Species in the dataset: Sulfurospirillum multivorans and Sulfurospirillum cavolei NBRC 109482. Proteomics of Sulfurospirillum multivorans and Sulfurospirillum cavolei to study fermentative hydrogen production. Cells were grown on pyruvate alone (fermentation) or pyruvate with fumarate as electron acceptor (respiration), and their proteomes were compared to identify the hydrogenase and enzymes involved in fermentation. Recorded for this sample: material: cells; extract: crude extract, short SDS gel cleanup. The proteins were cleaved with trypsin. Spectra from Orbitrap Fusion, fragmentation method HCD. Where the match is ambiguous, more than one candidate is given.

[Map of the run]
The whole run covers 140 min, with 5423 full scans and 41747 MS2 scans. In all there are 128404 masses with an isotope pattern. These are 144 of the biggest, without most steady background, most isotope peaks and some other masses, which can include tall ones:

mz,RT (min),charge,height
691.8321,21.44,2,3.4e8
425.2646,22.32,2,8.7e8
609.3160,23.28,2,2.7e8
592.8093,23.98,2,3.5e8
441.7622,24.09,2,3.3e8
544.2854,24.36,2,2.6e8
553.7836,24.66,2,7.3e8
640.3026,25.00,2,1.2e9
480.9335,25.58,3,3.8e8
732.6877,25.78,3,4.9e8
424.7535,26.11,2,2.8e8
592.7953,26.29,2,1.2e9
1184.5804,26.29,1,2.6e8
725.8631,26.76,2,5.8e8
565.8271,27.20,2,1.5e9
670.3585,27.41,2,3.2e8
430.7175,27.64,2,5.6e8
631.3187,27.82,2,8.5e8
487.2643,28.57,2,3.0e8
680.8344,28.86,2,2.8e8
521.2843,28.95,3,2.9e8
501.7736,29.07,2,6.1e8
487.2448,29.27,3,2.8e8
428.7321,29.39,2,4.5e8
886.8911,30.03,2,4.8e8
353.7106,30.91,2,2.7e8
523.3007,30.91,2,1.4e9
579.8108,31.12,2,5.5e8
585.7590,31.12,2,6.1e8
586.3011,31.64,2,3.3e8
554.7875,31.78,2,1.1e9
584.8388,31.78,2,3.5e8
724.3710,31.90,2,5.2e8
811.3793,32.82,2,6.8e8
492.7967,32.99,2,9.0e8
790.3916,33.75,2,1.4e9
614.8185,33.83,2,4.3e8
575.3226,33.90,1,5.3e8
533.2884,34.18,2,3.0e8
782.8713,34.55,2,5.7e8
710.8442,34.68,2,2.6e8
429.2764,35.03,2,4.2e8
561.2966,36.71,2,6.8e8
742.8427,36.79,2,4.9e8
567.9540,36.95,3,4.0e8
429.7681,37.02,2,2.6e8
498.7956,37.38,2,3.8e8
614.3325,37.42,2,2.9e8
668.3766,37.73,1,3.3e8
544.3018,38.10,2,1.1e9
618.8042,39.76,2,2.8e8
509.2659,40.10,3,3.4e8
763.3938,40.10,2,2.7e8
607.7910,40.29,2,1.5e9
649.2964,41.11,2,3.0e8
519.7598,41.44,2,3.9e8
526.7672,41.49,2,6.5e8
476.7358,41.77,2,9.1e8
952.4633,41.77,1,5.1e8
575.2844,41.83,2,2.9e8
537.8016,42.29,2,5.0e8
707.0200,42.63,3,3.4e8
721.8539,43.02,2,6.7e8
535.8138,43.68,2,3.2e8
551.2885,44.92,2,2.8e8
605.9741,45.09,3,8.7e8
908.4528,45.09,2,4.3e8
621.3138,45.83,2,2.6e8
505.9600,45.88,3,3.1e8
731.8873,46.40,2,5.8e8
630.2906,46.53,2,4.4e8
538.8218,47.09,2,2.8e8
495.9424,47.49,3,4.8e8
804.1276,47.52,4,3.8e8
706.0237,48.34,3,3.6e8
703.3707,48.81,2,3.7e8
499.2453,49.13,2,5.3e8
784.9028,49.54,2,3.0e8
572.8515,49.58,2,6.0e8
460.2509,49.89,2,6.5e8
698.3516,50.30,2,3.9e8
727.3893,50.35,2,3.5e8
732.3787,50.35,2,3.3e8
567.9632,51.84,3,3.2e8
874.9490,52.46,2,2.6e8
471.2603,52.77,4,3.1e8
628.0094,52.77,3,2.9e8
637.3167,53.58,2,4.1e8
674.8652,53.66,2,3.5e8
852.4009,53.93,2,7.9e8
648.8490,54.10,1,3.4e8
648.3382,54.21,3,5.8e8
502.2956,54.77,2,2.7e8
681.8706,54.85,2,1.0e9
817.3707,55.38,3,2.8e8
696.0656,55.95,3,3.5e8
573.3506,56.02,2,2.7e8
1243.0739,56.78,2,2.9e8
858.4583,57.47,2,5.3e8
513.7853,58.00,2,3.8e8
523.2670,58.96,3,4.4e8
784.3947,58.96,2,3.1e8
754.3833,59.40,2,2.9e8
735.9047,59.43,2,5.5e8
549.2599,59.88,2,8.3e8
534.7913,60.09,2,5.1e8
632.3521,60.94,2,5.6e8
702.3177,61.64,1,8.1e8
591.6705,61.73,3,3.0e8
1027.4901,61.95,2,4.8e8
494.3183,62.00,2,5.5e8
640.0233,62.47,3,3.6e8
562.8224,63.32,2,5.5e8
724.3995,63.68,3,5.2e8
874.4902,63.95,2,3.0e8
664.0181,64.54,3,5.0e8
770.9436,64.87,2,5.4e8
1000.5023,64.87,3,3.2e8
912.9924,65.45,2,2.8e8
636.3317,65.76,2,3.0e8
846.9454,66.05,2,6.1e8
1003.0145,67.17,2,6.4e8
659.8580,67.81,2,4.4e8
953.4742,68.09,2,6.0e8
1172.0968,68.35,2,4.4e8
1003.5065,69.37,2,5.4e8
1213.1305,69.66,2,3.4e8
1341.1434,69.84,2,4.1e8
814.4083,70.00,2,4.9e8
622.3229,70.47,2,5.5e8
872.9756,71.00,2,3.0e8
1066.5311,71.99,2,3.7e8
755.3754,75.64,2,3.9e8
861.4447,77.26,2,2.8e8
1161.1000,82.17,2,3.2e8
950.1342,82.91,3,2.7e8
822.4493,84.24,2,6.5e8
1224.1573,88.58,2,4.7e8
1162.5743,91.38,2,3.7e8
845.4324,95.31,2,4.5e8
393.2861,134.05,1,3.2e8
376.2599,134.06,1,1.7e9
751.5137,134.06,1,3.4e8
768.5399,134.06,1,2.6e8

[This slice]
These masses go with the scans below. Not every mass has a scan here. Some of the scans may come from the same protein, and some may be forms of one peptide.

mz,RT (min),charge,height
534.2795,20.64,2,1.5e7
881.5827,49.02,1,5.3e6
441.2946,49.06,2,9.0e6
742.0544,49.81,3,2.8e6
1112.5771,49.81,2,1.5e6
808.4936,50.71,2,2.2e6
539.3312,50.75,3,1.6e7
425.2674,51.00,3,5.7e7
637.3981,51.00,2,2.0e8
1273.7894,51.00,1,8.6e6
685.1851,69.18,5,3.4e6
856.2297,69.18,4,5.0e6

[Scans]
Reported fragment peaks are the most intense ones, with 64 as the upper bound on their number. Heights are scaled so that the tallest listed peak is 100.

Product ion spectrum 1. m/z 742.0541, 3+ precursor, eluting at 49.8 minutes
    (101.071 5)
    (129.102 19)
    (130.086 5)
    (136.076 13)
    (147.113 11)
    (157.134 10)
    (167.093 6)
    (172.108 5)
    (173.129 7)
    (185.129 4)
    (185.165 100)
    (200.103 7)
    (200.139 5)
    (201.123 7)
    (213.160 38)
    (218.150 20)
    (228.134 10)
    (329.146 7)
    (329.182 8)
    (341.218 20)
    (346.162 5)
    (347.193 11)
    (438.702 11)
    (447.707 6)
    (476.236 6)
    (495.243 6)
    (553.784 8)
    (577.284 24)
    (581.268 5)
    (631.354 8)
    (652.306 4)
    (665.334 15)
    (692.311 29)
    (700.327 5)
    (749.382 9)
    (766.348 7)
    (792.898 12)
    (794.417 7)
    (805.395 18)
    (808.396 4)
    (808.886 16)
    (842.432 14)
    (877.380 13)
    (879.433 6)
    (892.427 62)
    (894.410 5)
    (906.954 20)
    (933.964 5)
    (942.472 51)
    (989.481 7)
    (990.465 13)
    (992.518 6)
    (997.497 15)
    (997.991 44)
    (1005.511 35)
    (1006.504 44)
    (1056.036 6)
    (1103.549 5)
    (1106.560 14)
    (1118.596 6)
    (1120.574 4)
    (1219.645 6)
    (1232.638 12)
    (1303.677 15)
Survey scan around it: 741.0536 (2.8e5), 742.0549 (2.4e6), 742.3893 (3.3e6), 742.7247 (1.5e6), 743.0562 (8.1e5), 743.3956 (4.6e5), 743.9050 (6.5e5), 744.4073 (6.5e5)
Peptide: LVQAEVSH[Carbamidomethyl]ANILSIDTEEAK
Certainty: 90%
Alternative assignments: n/a
From: Aldehyde oxidoreductase (SMUL_2101, A0AA86AMD8)
Explained peaks:
    (101.071 5) "imm(Q)"
    (129.102 19) "y1-H2O"
    (130.086 5) "y1-NH3"
    (136.076 13) "unknown"
    (147.113 11) "y1"
    (157.134 10) "unknown"
    (167.093 6) "unknown"
    (172.108 5) "int(QA-CO)"
    (173.129 7) "unknown"
    (185.129 4) "unknown"
    (185.165 100) "a2"
    (200.103 7) "int(QA)"
    (200.139 5) "y2-H2O"
    (201.123 7) "y2-NH3"
    (213.160 38) "b2"
    (218.150 20) "y2"
    (228.134 10) "int(VQ)"
    (329.146 7) "int(QAE)"
    (329.182 8) "y3-H2O"
    (341.218 20) "b3"
    (346.162 5) "unknown"
    (347.193 11) "y3"
    (438.702 11) "unknown"
    (447.707 6) "unknown"
    (476.236 6) "y4"
    (495.243 6) "unknown"
    (553.784 8) "b10^2"
    (577.284 24) "y5"
    (581.268 5) "unknown"
    (631.354 8) "unknown"
    (652.306 4) "unknown"
    (665.334 15) "unknown"
    (692.311 29) "y6"
    (700.327 5) "unknown"
    (749.382 9) "y13^2"
    (766.348 7) "unknown"
    (792.898 12) "y14^2"
    (794.417 7) "unknown"
    (805.395 18) "y7"
    (808.396 4) "unknown"
    (808.886 16) "unknown"
    (842.432 14) "y15^2"
    (877.380 13) "unknown"
    (879.433 6) "unknown"
    (892.427 62) "y8"
    (894.410 5) "unknown"
    (906.954 20) "y16^2"
    (933.964 5) "y17-NH3^2"
    (942.472 51) "y17^2"
    (989.481 7) "unknown"
    (990.465 13) "unknown"
    (992.518 6) "b9"
    (997.497 15) "y18-H2O^2"
    (997.991 44) "y18-NH3^2"
    (1005.511 35) "y9"
    (1006.504 44) "y18^2"
    (1056.036 6) "y19^2"
    (1103.549 5) "unknown"
    (1106.560 14) "b10"
    (1118.596 6) "y10"
    (1120.574 4) "unknown"
    (1219.645 6) "b11"
    (1232.638 12) "y11"
    (1303.677 15) "y12"

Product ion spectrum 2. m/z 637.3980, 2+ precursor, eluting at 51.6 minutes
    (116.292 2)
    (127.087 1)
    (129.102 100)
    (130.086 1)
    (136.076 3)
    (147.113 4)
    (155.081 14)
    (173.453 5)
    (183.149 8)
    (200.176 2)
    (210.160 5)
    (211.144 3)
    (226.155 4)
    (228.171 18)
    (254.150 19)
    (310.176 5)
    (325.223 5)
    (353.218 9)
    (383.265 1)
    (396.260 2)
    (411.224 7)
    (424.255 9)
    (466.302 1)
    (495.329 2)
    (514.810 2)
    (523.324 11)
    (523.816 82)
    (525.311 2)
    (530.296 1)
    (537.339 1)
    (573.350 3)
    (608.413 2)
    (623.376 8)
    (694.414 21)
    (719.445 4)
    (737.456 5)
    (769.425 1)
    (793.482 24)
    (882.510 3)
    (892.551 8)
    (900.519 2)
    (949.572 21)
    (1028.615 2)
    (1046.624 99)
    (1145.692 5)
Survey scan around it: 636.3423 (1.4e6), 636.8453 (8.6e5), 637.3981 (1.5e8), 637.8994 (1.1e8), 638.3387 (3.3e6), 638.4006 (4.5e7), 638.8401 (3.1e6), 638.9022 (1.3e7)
Peptide: KVPGVVAVLTYK
Certainty: 99%
Alternative assignments: n/a
From: Aldehyde oxidoreductase (SMUL_2101, A0AA86AMD8)
Explained peaks:
    (116.292 2) "unknown"
    (127.087 1) "int(PG-CO)"
    (129.102 100) "y1-H2O"
    (130.086 1) "y1-NH3"
    (136.076 3) "imm(Y)"
    (147.113 4) "y1"
    (155.081 14) "int(PG)"
    (173.453 5) "unknown"
    (183.149 8) "unknown"
    (200.176 2) "a2"
    (210.160 5) "b2-H2O"
    (211.144 3) "b2-NH3"
    (226.155 4) "unknown"
    (228.171 18) "b2"
    (254.150 19) "int(VPG)"
    (310.176 5) "y2"
    (325.223 5) "b3"
    (353.218 9) "int(VPGV)"
    (383.265 1) "int(VAVL)"
    (396.260 2) "unknown"
    (411.224 7) "y3"
    (424.255 9) "int(PGVVA)"
    (466.302 1) "unknown"
    (495.329 2) "unknown"
    (514.810 2) "y10-H2O^2"
    (523.324 11) "int(PGVVAV)"
    (523.816 82) "y10^2"
    (525.311 2) "unknown"
    (530.296 1) "unknown"
    (537.339 1) "unknown"
    (573.350 3) "y11^2"
    (608.413 2) "unknown"
    (623.376 8) "y5"
    (694.414 21) "y6"
    (719.445 4) "unknown"
    (737.456 5) "unknown"
    (769.425 1) "unknown"
    (793.482 24) "y7"
    (882.510 3) "unknown"
    (892.551 8) "y8"
    (900.519 2) "unknown"
    (949.572 21) "y9"
    (1028.615 2) "y10-H2O"
    (1046.624 99) "y10"
    (1145.692 5) "y11"

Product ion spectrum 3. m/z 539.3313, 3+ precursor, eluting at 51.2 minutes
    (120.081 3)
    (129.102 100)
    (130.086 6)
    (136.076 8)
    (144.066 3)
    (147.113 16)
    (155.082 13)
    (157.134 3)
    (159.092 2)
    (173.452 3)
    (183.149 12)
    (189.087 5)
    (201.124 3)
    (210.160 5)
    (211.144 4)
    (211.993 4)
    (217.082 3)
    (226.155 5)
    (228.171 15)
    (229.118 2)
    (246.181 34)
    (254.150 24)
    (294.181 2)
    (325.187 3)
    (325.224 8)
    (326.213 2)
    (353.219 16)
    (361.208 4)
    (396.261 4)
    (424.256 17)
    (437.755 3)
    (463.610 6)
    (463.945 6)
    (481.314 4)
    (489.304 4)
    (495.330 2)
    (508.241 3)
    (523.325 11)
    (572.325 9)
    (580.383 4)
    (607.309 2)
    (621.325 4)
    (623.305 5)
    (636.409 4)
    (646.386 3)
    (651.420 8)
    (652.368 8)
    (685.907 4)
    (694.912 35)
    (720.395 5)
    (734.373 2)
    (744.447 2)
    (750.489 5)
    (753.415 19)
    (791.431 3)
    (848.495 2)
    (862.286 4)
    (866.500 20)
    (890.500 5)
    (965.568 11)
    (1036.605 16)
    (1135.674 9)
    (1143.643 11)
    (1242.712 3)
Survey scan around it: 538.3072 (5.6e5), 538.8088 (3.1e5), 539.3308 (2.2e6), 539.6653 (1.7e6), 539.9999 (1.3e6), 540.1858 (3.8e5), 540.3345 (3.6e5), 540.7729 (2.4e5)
Compared with scan 2, the neutral mass is about 342.19 Da heavier. Recurring here: scan 2's b2, b3 and y1. Shifted by that mass: scan 2's y2 to 652.368 (y5 here), y3 to 753.415 (y6 here), y5 to 965.568 (y8 here), y6 to 1036.605 (y9 here), y7 to 1135.674 (y10 here).
Peptide: KVPGVVAVLTYKDVK
Certainty: 99%
Alternative assignments: n/a
From: Aldehyde oxidoreductase (SMUL_2101, A0AA86AMD8)
Explained peaks:
    (120.081 3) "unknown"
    (129.102 100) "y1-H2O"
    (130.086 6) "y1-NH3"
    (136.076 8) "imm(Y)"
    (144.066 3) "unknown"
    (147.113 16) "y1"
    (155.082 13) "int(PG)"
    (157.134 3) "unknown"
    (159.092 2) "unknown"
    (173.452 3) "unknown"
    (183.149 12) "unknown"
    (189.087 5) "unknown"
    (201.124 3) "unknown"
    (210.160 5) "b2-H2O"
    (211.144 4) "b2-NH3"
    (211.993 4) "unknown"
    (217.082 3) "unknown"
    (226.155 5) "unknown"
    (228.171 15) "b2"
    (229.118 2) "unknown"
    (246.181 34) "y2"
    (254.150 24) "int(VPG)"
    (294.181 2) "unknown"
    (325.187 3) "unknown"
    (325.224 8) "b3"
    (326.213 2) "b7^2"
    (353.219 16) "int(VPGV)"
    (361.208 4) "y3"
    (396.261 4) "unknown"
    (424.256 17) "int(PGVVA)"
    (437.755 3) "unknown"
    (463.610 6) "y13^3"
    (463.945 6) "y13^3 isotope"
    (481.314 4) "b5"
    (489.304 4) "y4"
    (495.330 2) "unknown"
    (508.241 3) "int(TYKD)"
    (523.325 11) "int(PGVVAV)"
    (572.325 9) "unknown"
    (580.383 4) "b6"
    (607.309 2) "unknown"
    (621.325 4) "unknown"
    (623.305 5) "unknown"
    (636.409 4) "unknown"
    (646.386 3) "y12^2"
    (651.420 8) "b7"
    (652.368 8) "y5"
    (685.907 4) "b13^2"
    (694.912 35) "y13^2"
    (720.395 5) "unknown"
    (734.373 2) "unknown"
    (744.447 2) "y14^2"
    (750.489 5) "b8"
    (753.415 19) "y6"
    (791.431 3) "unknown"
    (848.495 2) "y7-H2O"
    (862.286 4) "unknown"
    (866.500 20) "y7"
    (890.500 5) "unknown"
    (965.568 11) "y8"
    (1036.605 16) "y9"
    (1135.674 9) "y10"
    (1143.643 11) "unknown"
    (1242.712 3) "unknown"

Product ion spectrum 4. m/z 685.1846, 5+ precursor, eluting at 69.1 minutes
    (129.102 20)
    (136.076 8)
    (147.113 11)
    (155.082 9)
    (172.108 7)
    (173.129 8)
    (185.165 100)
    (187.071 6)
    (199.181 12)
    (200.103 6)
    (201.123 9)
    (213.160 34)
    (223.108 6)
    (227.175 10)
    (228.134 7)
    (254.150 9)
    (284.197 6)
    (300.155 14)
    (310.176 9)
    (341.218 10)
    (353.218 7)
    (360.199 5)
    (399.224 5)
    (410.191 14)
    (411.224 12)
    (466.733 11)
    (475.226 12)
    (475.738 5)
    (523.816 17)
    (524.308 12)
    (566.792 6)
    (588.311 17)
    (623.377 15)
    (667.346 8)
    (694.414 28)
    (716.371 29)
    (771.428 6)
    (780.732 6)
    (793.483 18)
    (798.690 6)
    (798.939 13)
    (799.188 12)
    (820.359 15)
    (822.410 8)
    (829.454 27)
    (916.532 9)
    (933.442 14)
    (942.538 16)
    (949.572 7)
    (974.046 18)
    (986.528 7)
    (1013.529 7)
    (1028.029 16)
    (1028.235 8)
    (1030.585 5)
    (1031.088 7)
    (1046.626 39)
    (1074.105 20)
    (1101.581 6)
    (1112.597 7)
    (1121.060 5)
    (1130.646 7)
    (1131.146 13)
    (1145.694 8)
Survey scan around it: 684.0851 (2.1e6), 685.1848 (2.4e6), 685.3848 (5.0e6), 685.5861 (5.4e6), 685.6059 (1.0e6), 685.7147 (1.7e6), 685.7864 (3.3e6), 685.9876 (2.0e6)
Against scan 1, this peptide measures about 1197.75 Da heavier. Recurring here: scan 1's b2, b3 and y1.
Peptide: LVQAEVSHANILSIDTEEAKKVPGVVAVLTYK
Certainty: 99%
Alternative assignments: n/a
From: Aldehyde oxidoreductase (SMUL_2101, A0AA86AMD8)
Explained peaks:
    (129.102 20) "y1-H2O"
    (136.076 8) "imm(Y)"
    (147.113 11) "y1"
    (155.082 9) "int(PG)"
    (172.108 7) "int(QA-CO)"
    (173.129 8) "int(LS-CO)"
    (185.165 100) "a2"
    (187.071 6) "unknown"
    (199.181 12) "int(IL-CO)"
    (200.103 6) "int(QA)"
    (201.123 9) "int(LS)"
    (213.160 34) "b2"
    (223.108 6) "unknown"
    (227.175 10) "int(IL)"
    (228.134 7) "int(VQ)"
    (254.150 9) "int(VPG)"
    (284.197 6) "int(AVL)"
    (300.155 14) "int(AEV)"
    (310.176 9) "y2"
    (341.218 10) "b3"
    (353.218 7) "int(VPGV)"
    (360.199 5) "unknown"
    (399.224 5) "unknown"
    (410.191 14) "unknown"
    (411.224 12) "y3"
    (466.733 11) "unknown"
    (475.226 12) "unknown"
    (475.738 5) "unknown"
    (523.816 17) "y10^2"
    (524.308 12) "y4"
    (566.792 6) "unknown"
    (588.311 17) "unknown"
    (623.377 15) "y5"
    (667.346 8) "unknown"
    (694.414 28) "y6"
    (716.371 29) "unknown"
    (771.428 6) "unknown"
    (780.732 6) "unknown"
    (793.483 18) "y7"
    (798.690 6) "unknown"
    (798.939 13) "unknown"
    (799.188 12) "unknown"
    (820.359 15) "unknown"
    (822.410 8) "unknown"
    (829.454 27) "unknown"
    (916.532 9) "y17^2"
    (933.442 14) "unknown"
    (942.538 16) "unknown"
    (949.572 7) "y9"
    (974.046 18) "y18^2"
    (986.528 7) "unknown"
    (1013.529 7) "unknown"
    (1028.029 16) "unknown"
    (1028.235 8) "unknown"
    (1030.585 5) "y19^2"
    (1031.088 7) "y19^2 isotope"
    (1046.626 39) "y10"
    (1074.105 20) "y20^2"
    (1101.581 6) "unknown"
    (1112.597 7) "unknown"
    (1121.060 5) "unknown"
    (1130.646 7) "y21^2"
    (1131.146 13) "y21^2 isotope"
    (1145.694 8) "y11"

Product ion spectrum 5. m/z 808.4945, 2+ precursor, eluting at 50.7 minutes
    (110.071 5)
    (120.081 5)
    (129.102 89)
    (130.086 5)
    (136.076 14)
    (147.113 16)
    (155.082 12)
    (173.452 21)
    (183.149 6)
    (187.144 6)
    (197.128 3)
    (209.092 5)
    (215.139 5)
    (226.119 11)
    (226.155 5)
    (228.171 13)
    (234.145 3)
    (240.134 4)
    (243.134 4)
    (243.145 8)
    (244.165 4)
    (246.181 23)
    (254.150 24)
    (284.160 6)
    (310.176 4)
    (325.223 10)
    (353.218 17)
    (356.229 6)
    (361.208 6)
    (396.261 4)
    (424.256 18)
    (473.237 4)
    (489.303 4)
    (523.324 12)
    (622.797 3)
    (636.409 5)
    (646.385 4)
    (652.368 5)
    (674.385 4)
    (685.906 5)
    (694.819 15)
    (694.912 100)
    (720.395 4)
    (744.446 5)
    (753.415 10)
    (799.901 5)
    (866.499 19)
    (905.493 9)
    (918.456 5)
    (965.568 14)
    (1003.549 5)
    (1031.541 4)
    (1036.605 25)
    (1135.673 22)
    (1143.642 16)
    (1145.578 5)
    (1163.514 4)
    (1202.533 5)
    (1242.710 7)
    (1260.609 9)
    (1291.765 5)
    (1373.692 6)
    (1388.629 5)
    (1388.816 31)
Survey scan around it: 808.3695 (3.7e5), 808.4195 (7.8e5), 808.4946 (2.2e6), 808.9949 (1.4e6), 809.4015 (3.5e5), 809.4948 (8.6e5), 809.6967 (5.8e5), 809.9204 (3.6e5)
Same neutral mass as scan 3, in a different charge state and at about the same time. The peaks in common include scan 3's y6, y7, y8, y9, y10, y12^2, y13^2 and y14^2.
Peptide: KVPGVVAVLTYKDVK
Certainty: 99%
Alternative assignments: n/a
From: Aldehyde oxidoreductase (SMUL_2101, A0AA86AMD8)
Explained peaks:
    (110.071 5) "unknown"
    (120.081 5) "unknown"
    (129.102 89) "y1-H2O"
    (130.086 5) "y1-NH3"
    (136.076 14) "imm(Y)"
    (147.113 16) "y1"
    (155.082 12) "int(PG)"
    (173.452 21) "unknown"
    (183.149 6) "unknown"
    (187.144 6) "int(LT-CO)"
    (197.128 3) "int(VP)"
    (209.092 5) "unknown"
    (215.139 5) "int(LT)"
    (226.119 11) "unknown"
    (226.155 5) "unknown"
    (228.171 13) "b2"
    (234.145 3) "unknown"
    (240.134 4) "unknown"
    (243.134 4) "unknown"
    (243.145 8) "unknown"
    (244.165 4) "unknown"
    (246.181 23) "y2"
    (254.150 24) "int(VPG)"
    (284.160 6) "unknown"
    (310.176 4) "unknown"
    (325.223 10) "b3"
    (353.218 17) "int(VPGV)"
    (356.229 6) "unknown"
    (361.208 6) "y3"
    (396.261 4) "unknown"
    (424.256 18) "int(PGVVA)"
    (473.237 4) "unknown"
    (489.303 4) "y4"
    (523.324 12) "int(PGVVAV)"
    (622.797 3) "unknown"
    (636.409 5) "unknown"
    (646.385 4) "y12^2"
    (652.368 5) "y5"
    (674.385 4) "unknown"
    (685.906 5) "b13^2"
    (694.819 15) "unknown"
    (694.912 100) "y13^2"
    (720.395 4) "unknown"
    (744.446 5) "y14^2"
    (753.415 10) "y6"
    (799.901 5) "unknown"
    (866.499 19) "y7"
    (905.493 9) "unknown"
    (918.456 5) "unknown"
    (965.568 14) "y8"
    (1003.549 5) "unknown"
    (1031.541 4) "unknown"
    (1036.605 25) "y9"
    (1135.673 22) "y10"
    (1143.642 16) "unknown"
    (1145.578 5) "unknown"
    (1163.514 4) "unknown"
    (1202.533 5) "unknown"
    (1242.710 7) "unknown"
    (1260.609 9) "unknown"
    (1291.765 5) "y12"
    (1373.692 6) "unknown"
    (1388.629 5) "unknown"
    (1388.816 31) "y13"

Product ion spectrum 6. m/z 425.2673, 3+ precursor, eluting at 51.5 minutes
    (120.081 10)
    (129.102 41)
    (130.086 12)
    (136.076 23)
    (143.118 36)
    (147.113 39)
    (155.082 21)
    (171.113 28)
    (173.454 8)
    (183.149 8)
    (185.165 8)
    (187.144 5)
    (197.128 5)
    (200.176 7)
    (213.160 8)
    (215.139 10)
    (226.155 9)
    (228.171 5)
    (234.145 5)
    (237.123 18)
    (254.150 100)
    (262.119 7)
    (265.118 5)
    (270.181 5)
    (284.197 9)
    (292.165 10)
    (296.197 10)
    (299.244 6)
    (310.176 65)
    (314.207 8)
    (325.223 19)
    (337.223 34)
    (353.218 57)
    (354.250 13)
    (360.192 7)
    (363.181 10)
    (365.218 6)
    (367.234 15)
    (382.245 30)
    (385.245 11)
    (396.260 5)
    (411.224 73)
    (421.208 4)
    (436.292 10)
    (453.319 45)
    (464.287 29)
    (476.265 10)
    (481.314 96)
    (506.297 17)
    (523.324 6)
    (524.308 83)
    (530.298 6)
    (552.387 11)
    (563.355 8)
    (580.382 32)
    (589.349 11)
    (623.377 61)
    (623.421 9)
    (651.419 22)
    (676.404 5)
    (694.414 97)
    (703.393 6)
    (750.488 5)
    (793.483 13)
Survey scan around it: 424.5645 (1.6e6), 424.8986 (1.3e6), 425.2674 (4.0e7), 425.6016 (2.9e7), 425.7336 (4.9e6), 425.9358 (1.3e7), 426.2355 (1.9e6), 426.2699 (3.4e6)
The same neutral mass as scan 2, at another charge and at about the same time. Shared peaks include scan 2's b2, b3, y1, y2, y3, y5, y6 and y7.
Peptide: KVPGVVAVLTYK
Certainty: 99%
Alternative assignments: n/a
From: Aldehyde oxidoreductase (SMUL_2101, A0AA86AMD8)
Explained peaks:
    (120.081 10) "unknown"
    (129.102 41) "y1-H2O"
    (130.086 12) "y1-NH3"
    (136.076 23) "imm(Y)"
    (143.118 36) "int(VA-CO)"
    (147.113 39) "y1"
    (155.082 21) "int(PG)"
    (171.113 28) "int(VA)"
    (173.454 8) "unknown"
    (183.149 8) "unknown"
    (185.165 8) "int(VL-CO)"
    (187.144 5) "int(LT-CO)"
    (197.128 5) "int(VP)"
    (200.176 7) "a2"
    (213.160 8) "int(VL)"
    (215.139 10) "int(LT)"
    (226.155 9) "unknown"
    (228.171 5) "b2"
    (234.145 5) "unknown"
    (237.123 18) "int(TY-CO)"
    (254.150 100) "int(VPG)"
    (262.119 7) "unknown"
    (265.118 5) "int(TY)"
    (270.181 5) "int(VVA)"
    (284.197 9) "int(AVL)"
    (292.165 10) "y2-H2O"
    (296.197 10) "int(VLT-H2O)"
    (299.244 6) "unknown"
    (310.176 65) "y2"
    (314.207 8) "int(VLT)"
    (325.223 19) "b3"
    (337.223 34) "unknown"
    (353.218 57) "int(VPGV)"
    (354.250 13) "a4"
    (360.192 7) "unknown"
    (363.181 10) "unknown"
    (365.218 6) "b4-NH3"
    (367.234 15) "b8-NH3^2"
    (382.245 30) "b4"
    (385.245 11) "int(AVLT)"
    (396.260 5) "unknown"
    (411.224 73) "y3"
    (421.208 4) "unknown"
    (436.292 10) "unknown"
    (453.319 45) "a5"
    (464.287 29) "b5-NH3"
    (476.265 10) "unknown"
    (481.314 96) "b5"
    (506.297 17) "y4-H2O"
    (523.324 6) "int(PGVVAV)"
    (524.308 83) "y4"
    (530.298 6) "unknown"
    (552.387 11) "a6"
    (563.355 8) "b6-NH3"
    (580.382 32) "b6"
    (589.349 11) "unknown"
    (623.377 61) "y5"
    (623.421 9) "a7"
    (651.419 22) "b7"
    (676.404 5) "y6-H2O"
    (694.414 97) "y6"
    (703.393 6) "unknown"
    (750.488 5) "b8"
    (793.483 13) "y7"

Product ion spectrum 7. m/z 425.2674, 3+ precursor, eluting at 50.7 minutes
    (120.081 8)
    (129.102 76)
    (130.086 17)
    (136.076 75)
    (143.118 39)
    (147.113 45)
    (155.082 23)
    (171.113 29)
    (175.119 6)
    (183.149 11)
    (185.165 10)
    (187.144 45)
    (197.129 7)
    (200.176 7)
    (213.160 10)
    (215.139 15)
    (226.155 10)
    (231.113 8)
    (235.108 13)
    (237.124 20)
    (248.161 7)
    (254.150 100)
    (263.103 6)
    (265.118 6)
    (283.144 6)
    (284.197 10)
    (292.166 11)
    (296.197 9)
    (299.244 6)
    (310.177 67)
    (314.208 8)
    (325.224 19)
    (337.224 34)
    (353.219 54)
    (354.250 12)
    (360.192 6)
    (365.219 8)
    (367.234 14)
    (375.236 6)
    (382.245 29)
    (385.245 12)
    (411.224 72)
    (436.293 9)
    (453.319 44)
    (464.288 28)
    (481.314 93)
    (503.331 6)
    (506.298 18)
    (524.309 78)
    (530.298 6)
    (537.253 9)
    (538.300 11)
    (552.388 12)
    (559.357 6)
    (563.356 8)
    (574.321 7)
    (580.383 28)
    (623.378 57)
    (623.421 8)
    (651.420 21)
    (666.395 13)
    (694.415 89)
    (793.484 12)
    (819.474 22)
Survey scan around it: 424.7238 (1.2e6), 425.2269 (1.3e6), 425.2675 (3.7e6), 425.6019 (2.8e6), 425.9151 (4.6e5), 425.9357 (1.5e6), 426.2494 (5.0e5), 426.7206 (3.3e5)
The same precursor as scan 6. Shared peaks include that scan's b7, y1, y2, y3, y4, y5, y6 and y7.
Peptide: KVPGVVAVLTYK
Certainty: 99%
Alternative assignments: n/a
From: Aldehyde oxidoreductase (SMUL_2101, A0AA86AMD8)
Explained peaks:
    (120.081 8) "unknown"
    (129.102 76) "y1-H2O"
    (130.086 17) "y1-NH3"
    (136.076 75) "imm(Y)"
    (143.118 39) "int(VA-CO)"
    (147.113 45) "y1"
    (155.082 23) "int(PG)"
    (171.113 29) "int(VA)"
    (175.119 6) "unknown"
    (183.149 11) "unknown"
    (185.165 10) "int(VL-CO)"
    (187.144 45) "int(LT-CO)"
    (197.129 7) "int(VP)"
    (200.176 7) "a2"
    (213.160 10) "int(VL)"
    (215.139 15) "int(LT)"
    (226.155 10) "unknown"
    (231.113 8) "unknown"
    (235.108 13) "unknown"
    (237.124 20) "int(TY-CO)"
    (248.161 7) "unknown"
    (254.150 100) "int(VPG)"
    (263.103 6) "unknown"
    (265.118 6) "int(TY)"
    (283.144 6) "unknown"
    (284.197 10) "int(AVL)"
    (292.166 11) "y2-H2O"
    (296.197 9) "int(VLT-H2O)"
    (299.244 6) "unknown"
    (310.177 67) "y2"
    (314.208 8) "int(VLT)"
    (325.224 19) "b3"
    (337.224 34) "unknown"
    (353.219 54) "int(VPGV)"
    (354.250 12) "a4"
    (360.192 6) "unknown"
    (365.219 8) "b4-NH3"
    (367.234 14) "b8-NH3^2"
    (375.236 6) "unknown"
    (382.245 29) "b4"
    (385.245 12) "int(AVLT)"
    (411.224 72) "y3"
    (436.293 9) "unknown"
    (453.319 44) "a5"
    (464.288 28) "b5-NH3"
    (481.314 93) "b5"
    (503.331 6) "unknown"
    (506.298 18) "y4-H2O"
    (524.309 78) "y4"
    (530.298 6) "unknown"
    (537.253 9) "unknown"
    (538.300 11) "unknown"
    (552.388 12) "a6"
    (559.357 6) "unknown"
    (563.356 8) "b6-NH3"
    (574.321 7) "unknown"
    (580.383 28) "b6"
    (623.378 57) "y5"
    (623.421 8) "a7"
    (651.420 21) "b7"
    (666.395 13) "unknown"
    (694.415 89) "y6"
    (793.484 12) "y7"
    (819.474 22) "unknown"

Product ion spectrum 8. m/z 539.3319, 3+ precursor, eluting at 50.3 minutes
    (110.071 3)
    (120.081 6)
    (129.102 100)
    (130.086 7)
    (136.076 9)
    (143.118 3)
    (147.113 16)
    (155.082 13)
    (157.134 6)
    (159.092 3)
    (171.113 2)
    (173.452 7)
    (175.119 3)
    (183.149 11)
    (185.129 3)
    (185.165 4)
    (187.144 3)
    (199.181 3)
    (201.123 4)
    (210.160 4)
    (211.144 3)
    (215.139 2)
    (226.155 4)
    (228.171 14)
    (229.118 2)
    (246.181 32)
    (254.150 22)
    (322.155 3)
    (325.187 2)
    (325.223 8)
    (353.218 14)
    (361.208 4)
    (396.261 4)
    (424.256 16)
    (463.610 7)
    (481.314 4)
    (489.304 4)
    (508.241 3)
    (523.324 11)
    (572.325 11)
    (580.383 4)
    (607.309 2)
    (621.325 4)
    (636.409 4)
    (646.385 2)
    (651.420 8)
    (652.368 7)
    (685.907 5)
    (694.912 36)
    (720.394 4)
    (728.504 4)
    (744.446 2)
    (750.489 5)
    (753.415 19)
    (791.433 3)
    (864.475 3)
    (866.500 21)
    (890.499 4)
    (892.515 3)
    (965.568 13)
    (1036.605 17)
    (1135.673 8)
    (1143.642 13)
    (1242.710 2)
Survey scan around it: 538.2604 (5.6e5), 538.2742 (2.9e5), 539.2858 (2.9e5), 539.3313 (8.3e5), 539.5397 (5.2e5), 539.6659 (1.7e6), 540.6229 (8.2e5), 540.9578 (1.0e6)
The same neutral mass as scan 5, in a different charge state and at about the same time. Shared peaks include scan 5's y6, y7, y8, y9, y10, y12^2, y13^2 and y14^2.
Peptide: KVPGVVAVLTYKDVK
Certainty: 99%
Alternative assignments: n/a
From: Aldehyde oxidoreductase (SMUL_2101, A0AA86AMD8)
Explained peaks:
    (110.071 3) "unknown"
    (120.081 6) "unknown"
    (129.102 100) "y1-H2O"
    (130.086 7) "y1-NH3"
    (136.076 9) "imm(Y)"
    (143.118 3) "int(VA-CO)"
    (147.113 16) "y1"
    (155.082 13) "int(PG)"
    (157.134 6) "unknown"
    (159.092 3) "unknown"
    (171.113 2) "int(VA)"
    (173.452 7) "unknown"
    (175.119 3) "unknown"
    (183.149 11) "unknown"
    (185.129 3) "unknown"
    (185.165 4) "unknown"
    (187.144 3) "int(LT-CO)"
    (199.181 3) "unknown"
    (201.123 4) "unknown"
    (210.160 4) "b2-H2O"
    (211.144 3) "b2-NH3"
    (215.139 2) "int(LT)"
    (226.155 4) "unknown"
    (228.171 14) "b2"
    (229.118 2) "unknown"
    (246.181 32) "y2"
    (254.150 22) "int(VPG)"
    (322.155 3) "unknown"
    (325.187 2) "unknown"
    (325.223 8) "b3"
    (353.218 14) "int(VPGV)"
    (361.208 4) "y3"
    (396.261 4) "unknown"
    (424.256 16) "int(PGVVA)"
    (463.610 7) "y13^3"
    (481.314 4) "b5"
    (489.304 4) "y4"
    (508.241 3) "int(TYKD)"
    (523.324 11) "int(PGVVAV)"
    (572.325 11) "unknown"
    (580.383 4) "b6"
    (607.309 2) "unknown"
    (621.325 4) "unknown"
    (636.409 4) "unknown"
    (646.385 2) "y12^2"
    (651.420 8) "b7"
    (652.368 7) "y5"
    (685.907 5) "b13^2"
    (694.912 36) "y13^2"
    (720.394 4) "unknown"
    (728.504 4) "unknown"
    (744.446 2) "y14^2"
    (750.489 5) "b8"
    (753.415 19) "y6"
    (791.433 3) "unknown"
    (864.475 3) "unknown"
    (866.500 21) "y7"
    (890.499 4) "unknown"
    (892.515 3) "unknown"
    (965.568 13) "y8"
    (1036.605 17) "y9"
    (1135.673 8) "y10"
    (1143.642 13) "unknown"
    (1242.710 2) "unknown"

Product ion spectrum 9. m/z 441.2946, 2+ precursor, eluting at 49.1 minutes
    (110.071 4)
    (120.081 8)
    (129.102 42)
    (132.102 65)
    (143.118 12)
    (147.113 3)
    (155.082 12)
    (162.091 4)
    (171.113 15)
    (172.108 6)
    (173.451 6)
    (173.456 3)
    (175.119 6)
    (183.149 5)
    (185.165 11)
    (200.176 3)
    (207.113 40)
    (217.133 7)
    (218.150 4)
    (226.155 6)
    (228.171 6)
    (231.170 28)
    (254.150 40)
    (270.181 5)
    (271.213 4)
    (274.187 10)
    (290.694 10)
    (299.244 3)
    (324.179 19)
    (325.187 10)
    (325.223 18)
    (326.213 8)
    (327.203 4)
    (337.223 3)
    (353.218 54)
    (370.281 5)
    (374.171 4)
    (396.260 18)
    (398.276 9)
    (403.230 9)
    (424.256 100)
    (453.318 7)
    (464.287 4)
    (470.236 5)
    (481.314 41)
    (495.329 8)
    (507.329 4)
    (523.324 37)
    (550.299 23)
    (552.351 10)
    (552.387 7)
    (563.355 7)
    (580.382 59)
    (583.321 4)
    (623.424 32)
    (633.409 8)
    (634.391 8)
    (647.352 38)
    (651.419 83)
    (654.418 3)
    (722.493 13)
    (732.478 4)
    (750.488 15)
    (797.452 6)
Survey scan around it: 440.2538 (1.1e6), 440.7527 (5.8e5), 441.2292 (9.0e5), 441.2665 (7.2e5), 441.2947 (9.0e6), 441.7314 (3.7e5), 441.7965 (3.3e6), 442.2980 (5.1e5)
Relative to scan 6, this peptide measures about 392.21 Da lighter. The peaks in common include scan 6's b2, b3, b5, b6, b7 and b8. Shifted by that mass: scan 6's y4 to 132.102 (y1 here), y5 to 231.170 (y2 here).
Peptide: KVPGVVAVL
Certainty: 99%
Alternative assignments: n/a
From: Aldehyde oxidoreductase (SMUL_2101, A0AA86AMD8)
Explained peaks:
    (110.071 4) "unknown"
    (120.081 8) "unknown"
    (129.102 42) "unknown"
    (132.102 65) "y1"
    (143.118 12) "unknown"
    (147.113 3) "unknown"
    (155.082 12) "unknown"
    (162.091 4) "unknown"
    (171.113 15) "unknown"
    (172.108 6) "unknown"
    (173.451 6) "unknown"
    (173.456 3) "unknown"
    (175.119 6) "unknown"
    (183.149 5) "unknown"
    (185.165 11) "unknown"
    (200.176 3) "a2"
    (207.113 40) "unknown"
    (217.133 7) "unknown"
    (218.150 4) "unknown"
    (226.155 6) "unknown"
    (228.171 6) "b2"
    (231.170 28) "y2"
    (254.150 40) "int(VPG)"
    (270.181 5) "int(VVA)"
    (271.213 4) "unknown"
    (274.187 10) "unknown"
    (290.694 10) "b6^2"
    (299.244 3) "unknown"
    (324.179 19) "unknown"
    (325.187 10) "unknown"
    (325.223 18) "b3"
    (326.213 8) "b7^2"
    (327.203 4) "int(GVVA)"
    (337.223 3) "unknown"
    (353.218 54) "int(VPGV)"
    (370.281 5) "unknown"
    (374.171 4) "unknown"
    (396.260 18) "unknown"
    (398.276 9) "unknown"
    (403.230 9) "unknown"
    (424.256 100) "int(PGVVA)"
    (453.318 7) "a5"
    (464.287 4) "b5-NH3"
    (470.236 5) "unknown"
    (481.314 41) "b5"
    (495.329 8) "unknown"
    (507.329 4) "unknown"
    (523.324 37) "int(PGVVAV)"
    (550.299 23) "unknown"
    (552.351 10) "unknown"
    (552.387 7) "a6"
    (563.355 7) "b6-NH3"
    (580.382 59) "b6"
    (583.321 4) "unknown"
    (623.424 32) "a7"
    (633.409 8) "b7-H2O"
    (634.391 8) "b7-NH3"
    (647.352 38) "unknown"
    (651.419 83) "b7"
    (654.418 3) "y7"
    (722.493 13) "a8"
    (732.478 4) "b8-H2O"
    (750.488 15) "b8"
    (797.452 6) "unknown"

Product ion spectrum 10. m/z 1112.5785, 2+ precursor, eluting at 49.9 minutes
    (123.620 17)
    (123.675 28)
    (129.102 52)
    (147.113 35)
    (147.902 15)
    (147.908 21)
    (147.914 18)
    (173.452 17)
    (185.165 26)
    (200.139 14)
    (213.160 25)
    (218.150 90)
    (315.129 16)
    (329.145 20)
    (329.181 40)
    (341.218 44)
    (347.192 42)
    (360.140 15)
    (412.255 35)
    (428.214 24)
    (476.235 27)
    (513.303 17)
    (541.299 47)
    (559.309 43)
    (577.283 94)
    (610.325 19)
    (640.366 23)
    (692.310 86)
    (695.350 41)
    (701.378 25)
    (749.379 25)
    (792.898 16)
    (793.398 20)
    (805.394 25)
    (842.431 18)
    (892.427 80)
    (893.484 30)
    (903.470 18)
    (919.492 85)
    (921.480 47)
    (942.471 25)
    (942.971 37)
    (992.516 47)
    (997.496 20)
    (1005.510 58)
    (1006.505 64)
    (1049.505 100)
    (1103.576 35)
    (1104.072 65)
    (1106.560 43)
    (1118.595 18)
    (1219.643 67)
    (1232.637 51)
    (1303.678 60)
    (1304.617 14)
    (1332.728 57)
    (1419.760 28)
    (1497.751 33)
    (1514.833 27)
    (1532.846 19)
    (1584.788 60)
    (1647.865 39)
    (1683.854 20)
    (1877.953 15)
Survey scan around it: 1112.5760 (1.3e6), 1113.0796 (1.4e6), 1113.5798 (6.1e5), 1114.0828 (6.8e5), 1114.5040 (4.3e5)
The same neutral mass as scan 1, at another charge and at about the same time. Recurring here: that scan's y10, y11, y12, y13^2, y14^2, y15^2, y17^2 and y18^2.
Peptide: LVQAEVSH[Carbamidomethyl]ANILSIDTEEAK
Certainty: 90%
Alternative assignments: n/a
From: Aldehyde oxidoreductase (SMUL_2101, A0AA86AMD8)
Explained peaks:
    (123.620 17) "unknown"
    (123.675 28) "unknown"
    (129.102 52) "y1-H2O"
    (147.113 35) "y1"
    (147.902 15) "unknown"
    (147.908 21) "unknown"
    (147.914 18) "unknown"
    (173.452 17) "unknown"
    (185.165 26) "a2"
    (200.139 14) "y2-H2O"
    (213.160 25) "b2"
    (218.150 90) "y2"
    (315.129 16) "unknown"
    (329.145 20) "int(QAE)"
    (329.181 40) "y3-H2O"
    (341.218 44) "b3"
    (347.192 42) "y3"
    (360.140 15) "int(TEE)"
    (412.255 35) "b4"
    (428.214 24) "int(VQAE)"
    (476.235 27) "y4"
    (513.303 17) "a5"
    (541.299 47) "b5"
    (559.309 43) "unknown"
    (577.283 94) "y5"
    (610.325 19) "b11^2"
    (640.366 23) "b6"
    (692.310 86) "y6"
    (695.350 41) "unknown"
    (701.378 25) "b13-H2O^2"
    (749.379 25) "y13^2"
    (792.898 16) "y14^2"
    (793.398 20) "y14^2 isotope"
    (805.394 25) "y7"
    (842.431 18) "y15^2"
    (892.427 80) "y8"
    (893.484 30) "a8"
    (903.470 18) "b8-H2O"
    (919.492 85) "unknown"
    (921.480 47) "b8"
    (942.471 25) "y17^2"
    (942.971 37) "y17^2 isotope"
    (992.516 47) "b9"
    (997.496 20) "y18-H2O^2"
    (1005.510 58) "y9"
    (1006.505 64) "y18^2"
    (1049.505 100) "unknown"
    (1103.576 35) "precursor-H2O^2"
    (1104.072 65) "precursor-NH3^2"
    (1106.560 43) "b10"
    (1118.595 18) "y10"
    (1219.643 67) "b11"
    (1232.637 51) "y11"
    (1303.678 60) "y12"
    (1304.617 14) "unknown"
    (1332.728 57) "b12"
    (1419.760 28) "b13"
    (1497.751 33) "y13"
    (1514.833 27) "b14-H2O"
    (1532.846 19) "b14"
    (1584.788 60) "y14"
    (1647.865 39) "b15"
    (1683.854 20) "y15"
    (1877.953 15) "b17"

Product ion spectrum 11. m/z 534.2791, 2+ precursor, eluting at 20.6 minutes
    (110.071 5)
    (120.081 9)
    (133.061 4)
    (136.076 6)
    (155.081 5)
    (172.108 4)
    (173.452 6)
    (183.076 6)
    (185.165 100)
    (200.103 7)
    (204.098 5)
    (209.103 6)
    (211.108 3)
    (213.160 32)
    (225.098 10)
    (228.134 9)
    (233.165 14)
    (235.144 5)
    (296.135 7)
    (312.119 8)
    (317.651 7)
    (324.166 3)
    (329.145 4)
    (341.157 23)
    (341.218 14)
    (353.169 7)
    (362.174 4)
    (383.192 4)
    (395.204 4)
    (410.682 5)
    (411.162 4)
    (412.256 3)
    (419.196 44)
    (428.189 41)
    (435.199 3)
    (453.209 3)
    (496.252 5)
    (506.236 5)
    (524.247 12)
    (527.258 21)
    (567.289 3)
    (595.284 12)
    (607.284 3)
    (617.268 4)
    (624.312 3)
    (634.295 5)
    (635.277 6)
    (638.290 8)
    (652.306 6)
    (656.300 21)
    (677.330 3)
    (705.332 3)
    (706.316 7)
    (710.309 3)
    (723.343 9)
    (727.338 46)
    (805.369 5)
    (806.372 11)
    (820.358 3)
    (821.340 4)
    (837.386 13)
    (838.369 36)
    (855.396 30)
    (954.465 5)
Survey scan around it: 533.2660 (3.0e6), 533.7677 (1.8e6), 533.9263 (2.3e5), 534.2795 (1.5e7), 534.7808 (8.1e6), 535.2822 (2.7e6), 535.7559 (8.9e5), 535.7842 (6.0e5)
Relative to scan 10, this peptide measures about 1156.60 Da lighter. The peaks in common include scan 10's b2, b3 and b4. Shifted by that mass: scan 10's y13 to 341.157 (y3 here), y14 to 428.189 (y4 here), y15 to 527.258 (y5 here).
Peptide: LVQAEVSHAN
Certainty: 99%
Alternative assignments: n/a
From: Aldehyde oxidoreductase (SMUL_2101, A0AA86AMD8)
Explained peaks:
    (110.071 5) "imm(H)"
    (120.081 9) "unknown"
    (133.061 4) "y1"
    (136.076 6) "unknown"
    (155.081 5) "unknown"
    (172.108 4) "int(QA-CO)"
    (173.452 6) "unknown"
    (183.076 6) "unknown"
    (185.165 100) "a2"
    (200.103 7) "int(QA)"
    (204.098 5) "y2"
    (209.103 6) "int(HA)"
    (211.108 3) "unknown"
    (213.160 32) "b2"
    (225.098 10) "int(SH)"
    (228.134 9) "int(VQ)"
    (233.165 14) "unknown"
    (235.144 5) "unknown"
    (296.135 7) "int(SHA)"
    (312.119 8) "unknown"
    (317.651 7) "unknown"
    (324.166 3) "int(VSH)"
    (329.145 4) "int(QAE)"
    (341.157 23) "y3"
    (341.218 14) "b3"
    (353.169 7) "unknown"
    (362.174 4) "unknown"
    (383.192 4) "unknown"
    (395.204 4) "int(VSHA)"
    (410.682 5) "unknown"
    (411.162 4) "y4-NH3"
    (412.256 3) "b4"
    (419.196 44) "y8-H2O^2"
    (428.189 41) "y4"
    (435.199 3) "unknown"
    (453.209 3) "int(EVSH)"
    (496.252 5) "unknown"
    (506.236 5) "unknown"
    (524.247 12) "unknown"
    (527.258 21) "y5"
    (567.289 3) "unknown"
    (595.284 12) "unknown"
    (607.284 3) "unknown"
    (617.268 4) "unknown"
    (624.312 3) "unknown"
    (634.295 5) "unknown"
    (635.277 6) "unknown"
    (638.290 8) "y6-H2O"
    (652.306 6) "unknown"
    (656.300 21) "y6"
    (677.330 3) "unknown"
    (705.332 3) "unknown"
    (706.316 7) "unknown"
    (710.309 3) "y7-NH3"
    (723.343 9) "unknown"
    (727.338 46) "y7"
    (805.369 5) "unknown"
    (806.372 11) "unknown"
    (820.358 3) "unknown"
    (821.340 4) "unknown"
    (837.386 13) "y8-H2O"
    (838.369 36) "y8-NH3"
    (855.396 30) "y8"
    (954.465 5) "y9"

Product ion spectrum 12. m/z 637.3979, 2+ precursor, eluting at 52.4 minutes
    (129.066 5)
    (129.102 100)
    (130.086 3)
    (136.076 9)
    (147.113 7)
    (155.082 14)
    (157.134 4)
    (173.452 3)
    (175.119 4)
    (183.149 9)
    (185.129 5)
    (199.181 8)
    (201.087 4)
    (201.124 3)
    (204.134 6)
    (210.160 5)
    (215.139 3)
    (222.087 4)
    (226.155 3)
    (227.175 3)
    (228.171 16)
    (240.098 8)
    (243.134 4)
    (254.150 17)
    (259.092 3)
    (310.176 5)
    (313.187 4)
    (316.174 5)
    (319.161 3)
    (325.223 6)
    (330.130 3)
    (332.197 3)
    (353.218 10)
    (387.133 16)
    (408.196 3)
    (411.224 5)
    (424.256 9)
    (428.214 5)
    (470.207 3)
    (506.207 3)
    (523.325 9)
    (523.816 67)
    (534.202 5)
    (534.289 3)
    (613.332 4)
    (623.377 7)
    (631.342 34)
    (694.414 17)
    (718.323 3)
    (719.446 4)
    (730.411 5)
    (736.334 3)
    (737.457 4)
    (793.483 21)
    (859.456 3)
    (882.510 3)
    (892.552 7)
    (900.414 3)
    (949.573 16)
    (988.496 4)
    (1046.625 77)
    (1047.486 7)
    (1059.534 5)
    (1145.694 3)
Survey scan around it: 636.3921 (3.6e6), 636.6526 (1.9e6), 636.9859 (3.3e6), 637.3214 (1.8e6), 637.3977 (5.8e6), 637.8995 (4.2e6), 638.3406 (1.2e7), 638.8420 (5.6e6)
Same precursor as scan 2. The peaks in common include that scan's y5, y6, y7, y8, y9, y10, y10^2 and y11.
Peptide: KVPGVVAVLTYK
Certainty: 99%
Alternative assignments: n/a
From: Aldehyde oxidoreductase (SMUL_2101, A0AA86AMD8)
Explained peaks:
    (129.066 5) "unknown"
    (129.102 100) "y1-H2O"
    (130.086 3) "y1-NH3"
    (136.076 9) "imm(Y)"
    (147.113 7) "y1"
    (155.082 14) "int(PG)"
    (157.134 4) "unknown"
    (173.452 3) "unknown"
    (175.119 4) "unknown"
    (183.149 9) "unknown"
    (185.129 5) "unknown"
    (199.181 8) "unknown"
    (201.087 4) "unknown"
    (201.124 3) "unknown"
    (204.134 6) "unknown"
    (210.160 5) "b2-H2O"
    (215.139 3) "int(LT)"
    (222.087 4) "unknown"
    (226.155 3) "unknown"
    (227.175 3) "unknown"
    (228.171 16) "b2"
    (240.098 8) "unknown"
    (243.134 4) "unknown"
    (254.150 17) "int(VPG)"
    (259.092 3) "unknown"
    (310.176 5) "y2"
    (313.187 4) "unknown"
    (316.174 5) "unknown"
    (319.161 3) "unknown"
    (325.223 6) "b3"
    (330.130 3) "unknown"
    (332.197 3) "unknown"
    (353.218 10) "int(VPGV)"
    (387.133 16) "unknown"
    (408.196 3) "unknown"
    (411.224 5) "y3"
    (424.256 9) "int(PGVVA)"
    (428.214 5) "unknown"
    (470.207 3) "unknown"
    (506.207 3) "unknown"
    (523.325 9) "int(PGVVAV)"
    (523.816 67) "y10^2"
    (534.202 5) "unknown"
    (534.289 3) "unknown"
    (613.332 4) "unknown"
    (623.377 7) "y5"
    (631.342 34) "unknown"
    (694.414 17) "y6"
    (718.323 3) "unknown"
    (719.446 4) "unknown"
    (730.411 5) "unknown"
    (736.334 3) "unknown"
    (737.457 4) "unknown"
    (793.483 21) "y7"
    (859.456 3) "unknown"
    (882.510 3) "unknown"
    (892.552 7) "y8"
    (900.414 3) "unknown"
    (949.573 16) "y9"
    (988.496 4) "unknown"
    (1046.625 77) "y10"
    (1047.486 7) "unknown"
    (1059.534 5) "unknown"
    (1145.694 3) "y11"

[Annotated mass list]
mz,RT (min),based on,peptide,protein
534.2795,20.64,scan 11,LVQAEVSHAN,Aldehyde oxidoreductase (A0AA86AMD8)
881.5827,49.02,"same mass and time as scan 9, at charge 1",KVPGVVAVL,Aldehyde oxidoreductase (A0AA86AMD8)
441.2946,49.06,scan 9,KVPGVVAVL,Aldehyde oxidoreductase (A0AA86AMD8)
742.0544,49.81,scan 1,LVQAEVSH[Carbamidomethyl]ANILSIDTEEAK,Aldehyde oxidoreductase (A0AA86AMD8)
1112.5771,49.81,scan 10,LVQAEVSH[Carbamidomethyl]ANILSIDTEEAK,Aldehyde oxidoreductase (A0AA86AMD8)
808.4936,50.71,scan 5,KVPGVVAVLTYKDVK,Aldehyde oxidoreductase (A0AA86AMD8)
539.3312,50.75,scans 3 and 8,KVPGVVAVLTYKDVK,Aldehyde oxidoreductase (A0AA86AMD8)
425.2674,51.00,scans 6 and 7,KVPGVVAVLTYK,Aldehyde oxidoreductase (A0AA86AMD8)
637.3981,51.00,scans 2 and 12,KVPGVVAVLTYK,Aldehyde oxidoreductase (A0AA86AMD8)
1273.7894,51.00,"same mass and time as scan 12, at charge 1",KVPGVVAVLTYK,Aldehyde oxidoreductase (A0AA86AMD8)
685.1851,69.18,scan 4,LVQAEVSHANILSIDTEEAKKVPGVVAVLTYK,Aldehyde oxidoreductase (A0AA86AMD8)
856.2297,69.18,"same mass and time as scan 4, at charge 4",LVQAEVSHANILSIDTEEAKKVPGVVAVLTYK,Aldehyde oxidoreductase (A0AA86AMD8)

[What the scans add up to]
- Scans 1, 2, 3, 4, 5, 6, 7, 8, 9, 10, 11 and 12: 6 peptides of Aldehyde oxidoreductase (SMUL_2101, A0AA86AMD8). These scans cover residues 212-246 of its 906 residues.